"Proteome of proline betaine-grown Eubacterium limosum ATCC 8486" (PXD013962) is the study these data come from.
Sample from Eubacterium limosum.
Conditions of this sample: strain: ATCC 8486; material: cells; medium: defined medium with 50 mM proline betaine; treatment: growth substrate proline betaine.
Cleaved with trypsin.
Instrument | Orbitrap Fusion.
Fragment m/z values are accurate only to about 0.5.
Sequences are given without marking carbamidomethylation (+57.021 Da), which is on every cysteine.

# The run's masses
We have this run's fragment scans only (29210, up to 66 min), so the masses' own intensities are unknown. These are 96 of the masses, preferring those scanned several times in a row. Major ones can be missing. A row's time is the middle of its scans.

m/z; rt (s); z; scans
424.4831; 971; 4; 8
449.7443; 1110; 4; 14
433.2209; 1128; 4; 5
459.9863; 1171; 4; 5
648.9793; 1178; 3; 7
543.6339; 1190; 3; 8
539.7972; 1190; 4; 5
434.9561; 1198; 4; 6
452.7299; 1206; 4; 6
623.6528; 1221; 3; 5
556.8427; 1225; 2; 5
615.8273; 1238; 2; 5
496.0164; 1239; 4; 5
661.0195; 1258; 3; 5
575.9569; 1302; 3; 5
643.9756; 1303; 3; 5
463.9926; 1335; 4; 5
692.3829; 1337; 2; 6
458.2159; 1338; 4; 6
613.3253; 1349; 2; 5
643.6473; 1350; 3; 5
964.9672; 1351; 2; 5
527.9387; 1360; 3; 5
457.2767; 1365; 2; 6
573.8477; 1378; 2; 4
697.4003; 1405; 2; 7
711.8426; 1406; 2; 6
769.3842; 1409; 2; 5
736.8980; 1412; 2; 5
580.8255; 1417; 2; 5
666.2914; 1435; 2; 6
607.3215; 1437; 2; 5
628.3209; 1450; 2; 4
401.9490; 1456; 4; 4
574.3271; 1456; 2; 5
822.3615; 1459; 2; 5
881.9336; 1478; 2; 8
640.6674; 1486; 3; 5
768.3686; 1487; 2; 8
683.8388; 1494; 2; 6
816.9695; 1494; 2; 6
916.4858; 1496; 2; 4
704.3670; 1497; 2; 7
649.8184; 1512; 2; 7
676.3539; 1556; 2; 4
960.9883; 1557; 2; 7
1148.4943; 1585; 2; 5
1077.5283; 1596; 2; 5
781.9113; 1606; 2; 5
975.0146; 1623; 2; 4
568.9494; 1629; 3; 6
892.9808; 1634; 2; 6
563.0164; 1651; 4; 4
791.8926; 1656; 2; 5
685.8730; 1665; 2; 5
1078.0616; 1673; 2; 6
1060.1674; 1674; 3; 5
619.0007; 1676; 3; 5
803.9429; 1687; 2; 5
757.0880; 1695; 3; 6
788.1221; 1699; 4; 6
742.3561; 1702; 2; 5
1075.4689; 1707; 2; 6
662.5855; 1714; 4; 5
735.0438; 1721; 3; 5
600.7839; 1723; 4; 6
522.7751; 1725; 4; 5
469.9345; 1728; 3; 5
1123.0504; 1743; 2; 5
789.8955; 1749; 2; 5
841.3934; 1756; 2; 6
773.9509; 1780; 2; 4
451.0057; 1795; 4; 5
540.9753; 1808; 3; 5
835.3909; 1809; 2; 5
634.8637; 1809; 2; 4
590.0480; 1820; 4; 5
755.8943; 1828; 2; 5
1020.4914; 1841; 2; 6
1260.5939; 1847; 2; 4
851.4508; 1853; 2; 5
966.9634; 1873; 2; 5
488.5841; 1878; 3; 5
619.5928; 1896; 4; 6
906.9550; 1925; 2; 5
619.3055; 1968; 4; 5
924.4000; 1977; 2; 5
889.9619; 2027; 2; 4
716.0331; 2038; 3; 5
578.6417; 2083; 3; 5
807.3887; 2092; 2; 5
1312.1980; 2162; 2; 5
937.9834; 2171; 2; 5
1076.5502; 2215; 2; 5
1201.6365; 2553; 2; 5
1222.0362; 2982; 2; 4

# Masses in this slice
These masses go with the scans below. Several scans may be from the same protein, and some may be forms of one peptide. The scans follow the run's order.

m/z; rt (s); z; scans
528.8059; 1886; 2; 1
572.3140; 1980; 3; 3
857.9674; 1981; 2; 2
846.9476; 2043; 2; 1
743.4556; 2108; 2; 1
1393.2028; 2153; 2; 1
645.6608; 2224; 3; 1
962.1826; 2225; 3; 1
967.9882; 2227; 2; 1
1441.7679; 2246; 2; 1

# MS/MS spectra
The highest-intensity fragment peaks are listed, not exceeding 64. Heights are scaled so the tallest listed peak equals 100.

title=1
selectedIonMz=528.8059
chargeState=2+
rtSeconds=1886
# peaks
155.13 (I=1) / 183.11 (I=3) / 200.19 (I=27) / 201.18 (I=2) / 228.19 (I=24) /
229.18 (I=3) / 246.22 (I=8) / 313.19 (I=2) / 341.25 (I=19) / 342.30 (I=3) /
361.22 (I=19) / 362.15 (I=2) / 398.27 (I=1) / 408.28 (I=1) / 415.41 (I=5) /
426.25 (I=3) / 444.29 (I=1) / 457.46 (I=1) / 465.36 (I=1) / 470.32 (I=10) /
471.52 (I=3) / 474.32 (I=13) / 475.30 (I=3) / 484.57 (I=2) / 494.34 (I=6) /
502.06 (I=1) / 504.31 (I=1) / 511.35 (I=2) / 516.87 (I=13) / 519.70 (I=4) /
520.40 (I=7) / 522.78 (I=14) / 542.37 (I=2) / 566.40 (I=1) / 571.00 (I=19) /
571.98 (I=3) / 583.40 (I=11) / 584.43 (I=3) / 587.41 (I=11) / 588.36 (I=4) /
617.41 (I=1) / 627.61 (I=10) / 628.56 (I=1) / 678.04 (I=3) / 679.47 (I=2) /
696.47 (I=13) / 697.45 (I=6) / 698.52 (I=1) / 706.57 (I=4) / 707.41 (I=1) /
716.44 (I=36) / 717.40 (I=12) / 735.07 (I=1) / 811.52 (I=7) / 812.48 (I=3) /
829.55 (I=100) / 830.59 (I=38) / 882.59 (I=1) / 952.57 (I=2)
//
Candidates:
1. NIIEILDAR | 0.99
Peak identities: 200.19 [a2] | 228.19 [b2] | 246.22 [y2] | 313.19 [a3] | 341.25 [b3] | 361.22 [y3] | 362.15 [y3+i] | 415.41 [y7^2] | 470.32 [b4] | 471.52 [b4+i] | 474.32 [y4] | 475.30 [y4+i] | 583.40 [b5] | 584.43 [b5+i] | 587.41 [y5] | 588.36 [y5+i] | 679.47 [b6-NH3] | 696.47 [b6] | 697.45 [b6+i] | 716.44 [y6] | 717.40 [y6+i] | 829.55 [y7] | 830.59 [y7+i] | 882.59 [b8]

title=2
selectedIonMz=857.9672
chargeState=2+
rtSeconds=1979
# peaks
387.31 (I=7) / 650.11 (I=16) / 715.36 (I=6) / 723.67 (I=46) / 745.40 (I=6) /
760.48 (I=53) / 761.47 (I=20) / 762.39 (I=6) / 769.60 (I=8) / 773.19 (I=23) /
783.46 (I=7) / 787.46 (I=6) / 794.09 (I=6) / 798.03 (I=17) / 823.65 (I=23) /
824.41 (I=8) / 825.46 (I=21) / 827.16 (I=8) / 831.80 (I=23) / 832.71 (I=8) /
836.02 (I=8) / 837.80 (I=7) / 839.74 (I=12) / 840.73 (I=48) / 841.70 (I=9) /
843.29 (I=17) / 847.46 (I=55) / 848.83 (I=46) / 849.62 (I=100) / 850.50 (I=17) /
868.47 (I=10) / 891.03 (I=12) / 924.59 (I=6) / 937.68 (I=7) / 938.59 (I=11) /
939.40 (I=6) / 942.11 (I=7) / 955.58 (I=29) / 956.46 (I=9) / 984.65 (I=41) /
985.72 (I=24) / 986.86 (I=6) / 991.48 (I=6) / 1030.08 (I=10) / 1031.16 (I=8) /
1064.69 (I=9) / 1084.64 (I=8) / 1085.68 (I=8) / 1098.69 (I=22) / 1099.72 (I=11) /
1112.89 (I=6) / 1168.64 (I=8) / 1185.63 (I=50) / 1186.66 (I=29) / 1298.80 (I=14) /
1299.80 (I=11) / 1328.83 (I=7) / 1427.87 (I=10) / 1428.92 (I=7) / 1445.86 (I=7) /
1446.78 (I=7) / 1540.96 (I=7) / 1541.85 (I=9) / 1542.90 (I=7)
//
Candidates:
1. GLVFLSNHSPFEVIR | 0.99
Peak identities: 387.31 [y3] | 650.11 [y11^2] | 723.67 [y12^2] | 760.48 [y6] | 761.47 [y6+i] | 773.19 [y13^2] | 847.46 [y7] | 848.83 [precursor-H2O^2] | 868.47 [b8] | 937.68 [b9-H2O] | 938.59 [b9-NH3] | 939.40 [b9-NH3+i] | 955.58 [b9] | 956.46 [b9+i] | 984.65 [y8] | 985.72 [y8+i] | 1098.69 [y9] | 1099.72 [y9+i] | 1168.64 [y10-NH3] | 1185.63 [y10] | 1186.66 [y10+i] | 1298.80 [y11] | 1299.80 [y11+i] | 1328.83 [b12] | 1427.87 [b13] | 1428.92 [b13+i] | 1445.86 [y12] | 1446.78 [y12+i] | 1540.96 [b14]

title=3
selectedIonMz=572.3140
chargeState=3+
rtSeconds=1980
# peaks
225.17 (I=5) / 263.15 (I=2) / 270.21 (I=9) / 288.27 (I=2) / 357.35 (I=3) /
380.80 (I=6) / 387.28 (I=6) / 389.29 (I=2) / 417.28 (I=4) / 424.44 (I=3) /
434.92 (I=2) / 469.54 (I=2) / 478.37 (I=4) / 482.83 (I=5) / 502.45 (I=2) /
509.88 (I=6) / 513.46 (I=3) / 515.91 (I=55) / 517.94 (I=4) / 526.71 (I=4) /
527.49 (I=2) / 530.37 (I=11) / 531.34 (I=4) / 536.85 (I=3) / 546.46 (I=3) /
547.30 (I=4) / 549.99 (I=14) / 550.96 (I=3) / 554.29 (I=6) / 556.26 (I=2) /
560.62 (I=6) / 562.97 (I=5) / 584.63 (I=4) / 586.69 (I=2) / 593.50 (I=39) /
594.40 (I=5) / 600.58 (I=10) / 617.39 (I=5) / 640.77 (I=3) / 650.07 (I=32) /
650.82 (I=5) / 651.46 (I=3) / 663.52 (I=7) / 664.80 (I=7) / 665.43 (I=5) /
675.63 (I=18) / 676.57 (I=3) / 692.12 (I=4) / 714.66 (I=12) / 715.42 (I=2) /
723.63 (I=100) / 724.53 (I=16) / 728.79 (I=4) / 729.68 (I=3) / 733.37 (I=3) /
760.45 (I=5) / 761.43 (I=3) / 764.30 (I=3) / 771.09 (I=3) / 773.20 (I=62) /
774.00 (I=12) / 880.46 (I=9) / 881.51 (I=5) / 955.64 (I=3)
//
Same neutral mass as scan 2, at another charge and at about the same time. Shared peaks include scan 2's b9, y3, y6, y11^2, y12^2 and y13^2.
Candidates:
1. GLVFLSNHSPFEVIR | 0.99
Peak identities: 270.21 [b3] | 288.27 [y2] | 387.28 [y3] | 417.28 [b4] | 424.44 [y7^2] | 478.37 [b9^2] | 515.91 [y13^3] | 530.37 [b5] | 531.34 [b5+i] | 549.99 [y9^2] | 593.50 [y10^2] | 600.58 [b11^2] | 617.39 [b6] | 650.07 [y11^2] | 664.80 [b12^2] | 714.66 [b13^2 or y12-H2O^2] | 723.63 [y12^2] | 760.45 [y6] | 761.43 [y6+i] | 773.20 [y13^2] | 955.64 [b9]

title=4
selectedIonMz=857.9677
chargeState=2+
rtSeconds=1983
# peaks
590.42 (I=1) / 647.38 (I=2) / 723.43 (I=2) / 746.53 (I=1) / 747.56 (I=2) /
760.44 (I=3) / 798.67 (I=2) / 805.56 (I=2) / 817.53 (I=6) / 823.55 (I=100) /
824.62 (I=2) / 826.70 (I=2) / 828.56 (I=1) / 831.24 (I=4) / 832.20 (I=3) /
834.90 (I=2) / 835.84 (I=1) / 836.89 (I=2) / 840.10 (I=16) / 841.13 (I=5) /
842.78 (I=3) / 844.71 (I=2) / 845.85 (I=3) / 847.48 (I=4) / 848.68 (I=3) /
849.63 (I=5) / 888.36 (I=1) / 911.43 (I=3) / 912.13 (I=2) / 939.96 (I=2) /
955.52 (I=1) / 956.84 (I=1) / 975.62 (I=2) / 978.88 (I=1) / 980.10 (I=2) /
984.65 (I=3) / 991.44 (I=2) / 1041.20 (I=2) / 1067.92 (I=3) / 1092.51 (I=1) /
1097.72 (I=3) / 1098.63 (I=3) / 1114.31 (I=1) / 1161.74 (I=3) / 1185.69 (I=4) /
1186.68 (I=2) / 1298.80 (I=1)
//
Same precursor as scan 2 and at about the same time. The peaks in common include scan 2's y6, y7, y8 and y10.
Candidates:
1. GLVFLSNHSPFEVIR | 0.90
Peak identities: 760.44 [y6] | 847.48 [y7] | 984.65 [y8] | 1185.69 [y10] | 1186.68 [y10+i]

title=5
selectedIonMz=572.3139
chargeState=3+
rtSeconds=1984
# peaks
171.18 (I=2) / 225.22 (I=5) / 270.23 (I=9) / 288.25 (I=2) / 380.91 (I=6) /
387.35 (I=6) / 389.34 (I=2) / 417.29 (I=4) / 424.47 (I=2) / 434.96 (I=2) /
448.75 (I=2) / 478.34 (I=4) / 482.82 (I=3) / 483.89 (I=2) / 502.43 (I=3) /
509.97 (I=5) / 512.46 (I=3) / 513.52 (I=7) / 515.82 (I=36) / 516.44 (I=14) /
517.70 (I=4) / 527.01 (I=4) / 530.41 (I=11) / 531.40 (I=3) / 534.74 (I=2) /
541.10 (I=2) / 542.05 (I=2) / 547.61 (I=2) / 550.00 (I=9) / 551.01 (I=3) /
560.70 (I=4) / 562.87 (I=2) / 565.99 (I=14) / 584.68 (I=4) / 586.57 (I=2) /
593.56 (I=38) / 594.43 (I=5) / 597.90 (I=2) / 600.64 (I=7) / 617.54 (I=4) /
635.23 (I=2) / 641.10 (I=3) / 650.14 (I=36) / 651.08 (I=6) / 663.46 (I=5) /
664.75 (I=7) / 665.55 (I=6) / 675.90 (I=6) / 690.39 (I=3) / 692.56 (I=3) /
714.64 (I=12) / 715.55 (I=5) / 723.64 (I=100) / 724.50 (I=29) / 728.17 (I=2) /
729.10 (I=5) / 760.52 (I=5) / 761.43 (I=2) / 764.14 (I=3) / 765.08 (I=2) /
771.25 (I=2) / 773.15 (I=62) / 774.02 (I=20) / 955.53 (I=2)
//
The same neutral mass as scan 2, at another charge and at about the same time. Shared peaks include that scan's b9, y3, y6, y11^2, y12^2 and y13^2.
Candidates:
1. GLVFLSNHSPFEVIR | 0.99
Peak identities: 171.18 [b2] | 270.23 [b3] | 380.91 [y6^2] | 387.35 [y3] | 417.29 [b4] | 424.47 [y7^2] | 434.96 [b8^2] | 478.34 [b9^2] | 502.43 [a5] | 512.46 [b5-H2O] | 515.82 [y13^3] | 516.44 [y4] | 527.01 [b10^2] | 530.41 [b5] | 531.40 [b5+i] | 550.00 [y9^2] | 593.56 [y10^2] | 617.54 [b6] | 650.14 [y11^2] | 663.46 [y5] | 714.64 [b13^2 or y12-H2O^2] | 723.64 [y12^2] | 760.52 [y6] | 761.43 [y6+i] | 773.15 [y13^2] | 955.53 [b9]

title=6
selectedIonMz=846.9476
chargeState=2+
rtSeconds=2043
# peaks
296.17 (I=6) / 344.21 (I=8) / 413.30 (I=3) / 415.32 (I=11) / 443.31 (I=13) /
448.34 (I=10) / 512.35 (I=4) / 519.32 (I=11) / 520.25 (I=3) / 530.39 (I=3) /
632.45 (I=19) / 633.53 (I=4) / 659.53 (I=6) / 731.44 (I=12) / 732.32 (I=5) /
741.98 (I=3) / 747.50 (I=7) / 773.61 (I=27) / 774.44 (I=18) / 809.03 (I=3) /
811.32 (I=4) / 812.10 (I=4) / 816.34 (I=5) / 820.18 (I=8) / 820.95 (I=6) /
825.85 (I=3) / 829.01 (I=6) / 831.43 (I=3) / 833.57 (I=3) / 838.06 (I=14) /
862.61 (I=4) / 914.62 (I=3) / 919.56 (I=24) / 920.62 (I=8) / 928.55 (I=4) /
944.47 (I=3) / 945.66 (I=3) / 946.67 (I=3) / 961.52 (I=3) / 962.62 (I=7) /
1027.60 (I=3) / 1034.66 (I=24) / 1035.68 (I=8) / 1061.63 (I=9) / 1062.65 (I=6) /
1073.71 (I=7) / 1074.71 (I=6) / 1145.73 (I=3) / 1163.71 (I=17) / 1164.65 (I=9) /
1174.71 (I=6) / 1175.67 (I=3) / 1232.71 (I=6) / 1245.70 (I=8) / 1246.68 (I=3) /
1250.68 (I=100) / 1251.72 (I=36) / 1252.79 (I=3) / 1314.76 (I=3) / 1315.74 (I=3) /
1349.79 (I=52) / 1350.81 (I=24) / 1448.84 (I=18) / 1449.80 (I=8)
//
Candidates:
1. FPVVSEDGMVLASITK | 0.99
Peak identities: 344.21 [b3] | 415.32 [a4] | 443.31 [b4] | 448.34 [y4] | 512.35 [b5-H2O] | 519.32 [y5] | 520.25 [y5+i] | 530.39 [b5] | 632.45 [y6] | 633.53 [y6+i] | 659.53 [b6] | 731.44 [y7] | 732.32 [y7+i] | 773.61 [y15^2] | 774.44 [b7] | 831.43 [b8] | 838.06 [precursor-H2O^2] | 862.61 [y8] | 919.56 [y9] | 920.62 [y9+i] | 944.47 [b9-H2O] | 962.62 [b9] | 1034.66 [y10] | 1035.68 [y10+i] | 1061.63 [b10] | 1062.65 [b10+i] | 1145.73 [y11-H2O] | 1163.71 [y11] | 1164.65 [y11+i] | 1174.71 [b11] | 1175.67 [b11+i] | 1232.71 [y12-H2O] | 1245.70 [b12] | 1246.68 [b12+i] | 1250.68 [y12] | 1251.72 [y12+i] | 1314.76 [b13-H2O] | 1349.79 [y13] | 1350.81 [y13+i] | 1448.84 [y14] | 1449.80 [y14+i]

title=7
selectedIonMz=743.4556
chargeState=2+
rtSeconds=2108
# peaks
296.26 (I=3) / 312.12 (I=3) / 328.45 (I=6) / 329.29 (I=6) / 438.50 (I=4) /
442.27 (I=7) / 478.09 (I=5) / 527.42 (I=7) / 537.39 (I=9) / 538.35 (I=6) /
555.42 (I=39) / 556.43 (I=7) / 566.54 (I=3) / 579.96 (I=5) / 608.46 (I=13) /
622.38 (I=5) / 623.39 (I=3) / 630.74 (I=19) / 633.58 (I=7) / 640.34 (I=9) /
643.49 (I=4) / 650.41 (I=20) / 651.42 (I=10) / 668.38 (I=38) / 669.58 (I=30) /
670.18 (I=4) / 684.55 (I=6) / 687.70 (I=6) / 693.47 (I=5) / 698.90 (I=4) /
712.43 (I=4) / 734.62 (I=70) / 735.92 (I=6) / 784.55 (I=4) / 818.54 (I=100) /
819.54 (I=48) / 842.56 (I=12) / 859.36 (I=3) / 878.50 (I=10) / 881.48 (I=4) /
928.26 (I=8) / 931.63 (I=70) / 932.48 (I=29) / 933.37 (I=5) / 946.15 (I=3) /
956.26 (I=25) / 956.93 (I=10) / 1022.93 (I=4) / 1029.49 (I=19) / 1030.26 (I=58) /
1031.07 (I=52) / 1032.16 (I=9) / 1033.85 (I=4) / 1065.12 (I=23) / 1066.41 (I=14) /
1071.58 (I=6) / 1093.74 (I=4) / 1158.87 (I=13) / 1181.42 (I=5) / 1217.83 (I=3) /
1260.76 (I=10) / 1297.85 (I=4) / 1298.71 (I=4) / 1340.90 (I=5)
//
Candidates:
1. LLTQVIPITNFVK | 0.99
Peak identities: 328.45 [b3] | 438.50 [b4-H2O] | 527.42 [a5] | 537.39 [b5-H2O] | 555.42 [b5] | 556.43 [b5+i] | 579.96 [y10^2] | 608.46 [y5] | 630.74 [y11^2] | 650.41 [b6-H2O] | 651.42 [b6-H2O+i] | 668.38 [b6] | 734.62 [precursor-H2O^2] | 818.54 [y7] | 819.54 [y7+i] | 878.50 [b8] | 931.63 [y8] | 932.48 [y8+i] | 1093.74 [b10] | 1158.87 [y10]

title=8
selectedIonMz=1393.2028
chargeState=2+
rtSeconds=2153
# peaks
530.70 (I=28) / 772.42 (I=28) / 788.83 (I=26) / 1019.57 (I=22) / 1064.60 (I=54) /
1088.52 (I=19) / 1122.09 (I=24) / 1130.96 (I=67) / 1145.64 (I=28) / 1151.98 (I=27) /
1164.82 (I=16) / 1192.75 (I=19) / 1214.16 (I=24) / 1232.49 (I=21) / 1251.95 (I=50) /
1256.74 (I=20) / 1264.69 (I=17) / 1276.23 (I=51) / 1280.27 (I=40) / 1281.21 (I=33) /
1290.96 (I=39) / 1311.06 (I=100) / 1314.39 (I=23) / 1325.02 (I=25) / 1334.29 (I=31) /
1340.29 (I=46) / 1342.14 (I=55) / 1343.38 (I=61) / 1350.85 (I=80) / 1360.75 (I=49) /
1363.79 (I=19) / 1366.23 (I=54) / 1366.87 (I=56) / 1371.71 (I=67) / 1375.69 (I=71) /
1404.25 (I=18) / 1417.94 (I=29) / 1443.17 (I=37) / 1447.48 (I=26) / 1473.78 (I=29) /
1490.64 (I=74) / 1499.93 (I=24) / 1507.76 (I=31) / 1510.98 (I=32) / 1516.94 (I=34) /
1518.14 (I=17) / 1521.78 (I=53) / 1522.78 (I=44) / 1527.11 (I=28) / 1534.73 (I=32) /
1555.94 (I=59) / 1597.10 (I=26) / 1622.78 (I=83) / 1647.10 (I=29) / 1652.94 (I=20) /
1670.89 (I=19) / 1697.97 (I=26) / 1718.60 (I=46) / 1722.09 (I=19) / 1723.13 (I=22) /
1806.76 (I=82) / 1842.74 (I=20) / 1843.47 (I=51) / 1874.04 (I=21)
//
Candidates:
1. IIGEIPYDYVTGNVYTNTELVAGQR | 0.90
Peak identities: 772.42 [y7] | 1064.60 [b9] | 1088.52 [y10] | 1130.96 [y20^2] | 1145.64 [b10-H2O] | 1251.95 [y22^2 or y11] | 1264.69 [b11] | 1280.27 [y23^2] | 1350.85 [y12] | 1417.94 [b13-H2O] | 1521.78 [y14] | 1522.78 [y14+i] | 1534.73 [b14] | 1622.78 [y15] | 1697.97 [b15] | 1722.09 [y16] | 1723.13 [y16+i]

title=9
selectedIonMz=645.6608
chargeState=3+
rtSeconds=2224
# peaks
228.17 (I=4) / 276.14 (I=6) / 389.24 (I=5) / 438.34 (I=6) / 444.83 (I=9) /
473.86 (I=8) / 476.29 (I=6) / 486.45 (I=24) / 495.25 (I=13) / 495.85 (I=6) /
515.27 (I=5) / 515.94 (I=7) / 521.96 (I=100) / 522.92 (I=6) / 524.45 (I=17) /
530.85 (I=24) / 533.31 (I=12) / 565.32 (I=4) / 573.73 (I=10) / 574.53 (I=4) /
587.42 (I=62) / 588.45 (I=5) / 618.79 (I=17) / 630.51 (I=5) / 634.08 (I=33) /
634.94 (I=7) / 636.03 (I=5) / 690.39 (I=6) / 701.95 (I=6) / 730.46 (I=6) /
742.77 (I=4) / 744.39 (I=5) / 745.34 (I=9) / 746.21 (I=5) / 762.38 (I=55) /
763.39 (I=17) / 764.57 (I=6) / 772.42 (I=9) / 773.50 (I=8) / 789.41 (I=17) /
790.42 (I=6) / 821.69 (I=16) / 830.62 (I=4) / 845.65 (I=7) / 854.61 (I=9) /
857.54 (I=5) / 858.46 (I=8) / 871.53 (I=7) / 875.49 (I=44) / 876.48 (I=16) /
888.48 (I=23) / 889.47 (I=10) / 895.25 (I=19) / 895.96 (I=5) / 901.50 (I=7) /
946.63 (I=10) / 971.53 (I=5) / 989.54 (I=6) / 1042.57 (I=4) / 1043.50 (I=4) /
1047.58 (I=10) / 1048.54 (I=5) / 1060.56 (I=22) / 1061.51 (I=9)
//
Candidates:
1. LNAEDFVVTALNDGSLEK | 0.99
Peak identities: 228.17 [b2] | 276.14 [y2] | 389.24 [y3] | 438.34 [y8^2] | 444.83 [b8^2] | 473.86 [y9^2] | 476.29 [y4] | 486.45 [b9-H2O^2] | 495.25 [b9^2] | 521.96 [b10-H2O^2] | 524.45 [y10^2] | 530.85 [b10^2] | 533.31 [y5] | 573.73 [y11^2] | 587.42 [b11^2] | 690.39 [b6] | 701.95 [b13^2] | 730.46 [b14^2] | 744.39 [y7-H2O] | 745.34 [y7-NH3 or y14-H2O^2] | 762.38 [y7] | 763.39 [y7+i] | 772.42 [b7-NH3] | 789.41 [b7] | 790.42 [b7+i] | 821.69 [b16-H2O^2] | 830.62 [b16^2] | 854.61 [y16^2] | 857.54 [y8-H2O] | 858.46 [y8-NH3] | 871.53 [b8-NH3] | 875.49 [y8] | 876.48 [y8+i] | 888.48 [b8] | 889.47 [b8+i] | 895.25 [b17^2] | 946.63 [y9] | 971.53 [b9-H2O] | 989.54 [b9] | 1042.57 [b10-H2O] | 1043.50 [b10-NH3] | 1047.58 [y10] | 1048.54 [y10+i] | 1060.56 [b10] | 1061.51 [b10+i]

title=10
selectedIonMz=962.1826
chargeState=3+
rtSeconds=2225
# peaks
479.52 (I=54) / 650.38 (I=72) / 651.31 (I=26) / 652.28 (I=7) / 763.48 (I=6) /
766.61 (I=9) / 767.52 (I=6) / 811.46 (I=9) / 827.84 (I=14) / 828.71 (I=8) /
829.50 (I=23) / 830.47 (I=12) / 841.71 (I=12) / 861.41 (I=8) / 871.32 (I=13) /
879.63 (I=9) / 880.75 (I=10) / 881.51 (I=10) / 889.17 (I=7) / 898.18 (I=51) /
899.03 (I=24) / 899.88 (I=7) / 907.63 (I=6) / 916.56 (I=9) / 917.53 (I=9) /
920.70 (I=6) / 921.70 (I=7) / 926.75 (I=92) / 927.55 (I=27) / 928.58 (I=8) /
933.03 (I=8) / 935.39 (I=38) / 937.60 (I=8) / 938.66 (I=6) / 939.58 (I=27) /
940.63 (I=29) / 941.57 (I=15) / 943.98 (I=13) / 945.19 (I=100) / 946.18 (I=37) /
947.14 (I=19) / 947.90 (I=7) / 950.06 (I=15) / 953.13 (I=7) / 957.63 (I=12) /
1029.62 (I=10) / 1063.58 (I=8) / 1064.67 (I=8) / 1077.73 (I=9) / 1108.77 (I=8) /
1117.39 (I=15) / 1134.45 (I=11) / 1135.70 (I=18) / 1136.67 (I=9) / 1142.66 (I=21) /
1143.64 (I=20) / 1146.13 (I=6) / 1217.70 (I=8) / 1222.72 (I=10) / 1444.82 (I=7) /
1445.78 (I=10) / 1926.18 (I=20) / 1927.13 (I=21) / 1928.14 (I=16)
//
Candidates:
1. AFNVGAENIIISNTPIGTIPPIPENYK with an M+2 precursor | 0.85
Peak identities: 479.52 [y8^2] | 650.38 [y5] | 651.31 [y5+i] | 763.48 [y6] | 827.84 [y15^2 or b16^2] | 871.32 [y16^2] | 898.18 [b18-H2O^2] | 916.56 [b9] | 939.58 [y8-H2O] | 940.63 [y8-NH3] | 941.57 [y8-NH3+i] | 957.63 [y8] | 1029.62 [b10] | 1117.39 [b22^2] | 1142.66 [b11] | 1143.64 [b11+i] | 1444.82 [b14] | 1926.18 [b19] | 1927.13 [b19+i]

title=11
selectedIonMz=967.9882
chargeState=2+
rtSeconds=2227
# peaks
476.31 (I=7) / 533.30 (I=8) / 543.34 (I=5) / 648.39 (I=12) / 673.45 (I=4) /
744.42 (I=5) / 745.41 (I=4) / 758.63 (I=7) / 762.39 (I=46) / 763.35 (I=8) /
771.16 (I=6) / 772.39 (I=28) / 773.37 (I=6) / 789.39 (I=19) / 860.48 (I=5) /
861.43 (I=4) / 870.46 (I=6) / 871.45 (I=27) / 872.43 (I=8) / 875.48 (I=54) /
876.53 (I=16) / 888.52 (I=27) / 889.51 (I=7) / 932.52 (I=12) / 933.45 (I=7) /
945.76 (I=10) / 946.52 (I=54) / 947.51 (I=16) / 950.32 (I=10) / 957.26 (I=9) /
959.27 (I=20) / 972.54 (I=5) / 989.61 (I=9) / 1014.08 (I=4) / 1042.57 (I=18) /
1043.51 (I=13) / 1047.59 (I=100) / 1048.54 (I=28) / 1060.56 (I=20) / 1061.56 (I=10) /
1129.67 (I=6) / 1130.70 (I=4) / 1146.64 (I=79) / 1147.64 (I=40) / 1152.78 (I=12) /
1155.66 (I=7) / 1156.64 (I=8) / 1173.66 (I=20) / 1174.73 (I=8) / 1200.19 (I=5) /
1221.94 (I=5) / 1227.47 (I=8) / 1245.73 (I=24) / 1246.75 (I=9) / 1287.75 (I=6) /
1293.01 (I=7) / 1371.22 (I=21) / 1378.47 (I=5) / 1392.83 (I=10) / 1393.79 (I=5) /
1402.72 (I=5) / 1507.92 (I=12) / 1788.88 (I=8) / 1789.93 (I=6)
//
The same neutral mass as scan 9, in a different charge state and at about the same time. The peaks in common include scan 9's b9, b10, y4, y5, y7, y8, y9 and y10.
Candidates:
1. LNAEDFVVTALNDGSLEK | 0.99
Peak identities: 476.31 [y4] | 533.30 [y5] | 543.34 [b5] | 648.39 [y6] | 673.45 [b6-NH3] | 744.42 [y7-H2O] | 762.39 [y7] | 763.35 [y7+i] | 772.39 [b7-NH3] | 773.37 [b7-NH3+i] | 789.39 [b7] | 860.48 [a8] | 870.46 [b8-H2O] | 871.45 [b8-NH3] | 872.43 [b8-NH3+i] | 875.48 [y8] | 876.53 [y8+i] | 888.52 [b8] | 889.51 [b8+i] | 946.52 [y9] | 947.51 [y9+i] | 959.27 [precursor-H2O^2] | 972.54 [b9-NH3] | 989.61 [b9] | 1042.57 [b10-H2O] | 1047.59 [y10] | 1048.54 [y10+i] | 1060.56 [b10] | 1061.56 [b10+i] | 1129.67 [y11-NH3] | 1130.70 [y11-NH3+i] | 1146.64 [y11] | 1147.64 [y11+i] | 1155.66 [b11-H2O] | 1156.64 [b11-NH3] | 1173.66 [b11] | 1174.73 [b11+i] | 1245.73 [y12] | 1246.75 [y12+i] | 1287.75 [b12] | 1392.83 [y13] | 1393.79 [y13+i] | 1402.72 [b13] | 1507.92 [y14] | 1788.88 [b17] | 1789.93 [b17+i]

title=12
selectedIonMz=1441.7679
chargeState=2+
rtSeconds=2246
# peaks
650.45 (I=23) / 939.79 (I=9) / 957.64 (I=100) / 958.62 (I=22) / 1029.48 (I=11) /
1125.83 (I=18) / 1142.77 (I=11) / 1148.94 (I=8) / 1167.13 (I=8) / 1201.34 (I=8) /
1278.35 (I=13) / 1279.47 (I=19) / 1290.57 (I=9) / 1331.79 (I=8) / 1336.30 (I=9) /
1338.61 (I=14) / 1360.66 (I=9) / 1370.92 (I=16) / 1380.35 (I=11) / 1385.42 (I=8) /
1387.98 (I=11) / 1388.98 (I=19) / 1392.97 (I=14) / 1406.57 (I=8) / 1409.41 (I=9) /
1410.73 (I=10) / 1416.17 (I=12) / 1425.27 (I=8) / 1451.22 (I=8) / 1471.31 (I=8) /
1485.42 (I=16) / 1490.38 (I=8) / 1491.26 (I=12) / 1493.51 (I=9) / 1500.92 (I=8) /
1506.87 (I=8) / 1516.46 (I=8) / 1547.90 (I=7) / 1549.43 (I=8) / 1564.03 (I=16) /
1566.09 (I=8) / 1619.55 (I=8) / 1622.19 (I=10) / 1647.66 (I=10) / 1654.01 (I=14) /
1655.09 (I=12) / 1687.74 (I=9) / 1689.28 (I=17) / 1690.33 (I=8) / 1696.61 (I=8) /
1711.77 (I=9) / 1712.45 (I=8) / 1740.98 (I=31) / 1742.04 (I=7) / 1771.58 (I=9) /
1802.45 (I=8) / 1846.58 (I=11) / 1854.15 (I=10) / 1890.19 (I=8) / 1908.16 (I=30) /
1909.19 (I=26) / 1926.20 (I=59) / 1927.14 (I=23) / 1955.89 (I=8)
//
Candidates:
1. AFNVGAENIIISNTPIGTIPPIPENYK | 0.90
Peak identities: 650.45 [y5] | 957.64 [y8] | 958.62 [y8+i] | 1125.83 [b11-NH3] | 1142.77 [b11] | 1406.57 [y26^2] | 1654.01 [y15] | 1740.98 [y16] | 1742.04 [y16+i] | 1854.15 [y17] | 1908.16 [b19-H2O] | 1909.19 [b19-H2O+i] | 1926.20 [b19] | 1927.14 [b19+i]

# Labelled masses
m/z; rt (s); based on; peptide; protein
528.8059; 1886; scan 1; NIIEILDAR; inorganic diphosphatase (A0AAC9W335)
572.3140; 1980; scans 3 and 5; GLVFLSNHSPFEVIR; inorganic diphosphatase (A0AAC9W335)
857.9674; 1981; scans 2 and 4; GLVFLSNHSPFEVIR; inorganic diphosphatase (A0AAC9W335)
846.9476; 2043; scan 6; FPVVSEDGMVLASITK; inorganic diphosphatase (A0AAC9W335)
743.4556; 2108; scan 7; LLTQVIPITNFVK; inorganic diphosphatase (A0AAC9W335)
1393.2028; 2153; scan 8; IIGEIPYDYVTGNVYTNTELVAGQR; inorganic diphosphatase (A0AAC9W335)
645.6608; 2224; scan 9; LNAEDFVVTALNDGSLEK; inorganic diphosphatase (A0AAC9W335)
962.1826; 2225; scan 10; AFNVGAENIIISNTPIGTIPPIPENYK with an M+2 precursor; inorganic diphosphatase (A0AAC9W335)
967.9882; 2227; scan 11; LNAEDFVVTALNDGSLEK; inorganic diphosphatase (A0AAC9W335)
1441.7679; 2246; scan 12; AFNVGAENIIISNTPIGTIPPIPENYK; inorganic diphosphatase (A0AAC9W335)

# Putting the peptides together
- Scans 1, 2, 3, 4, 5, 6, 7, 8, 9, 10, 11 and 12: 7 peptides of inorganic diphosphatase (B2M23_08255, A0AAC9W335). These scans cover residues 142-248 and 276-291 of its 540 residues.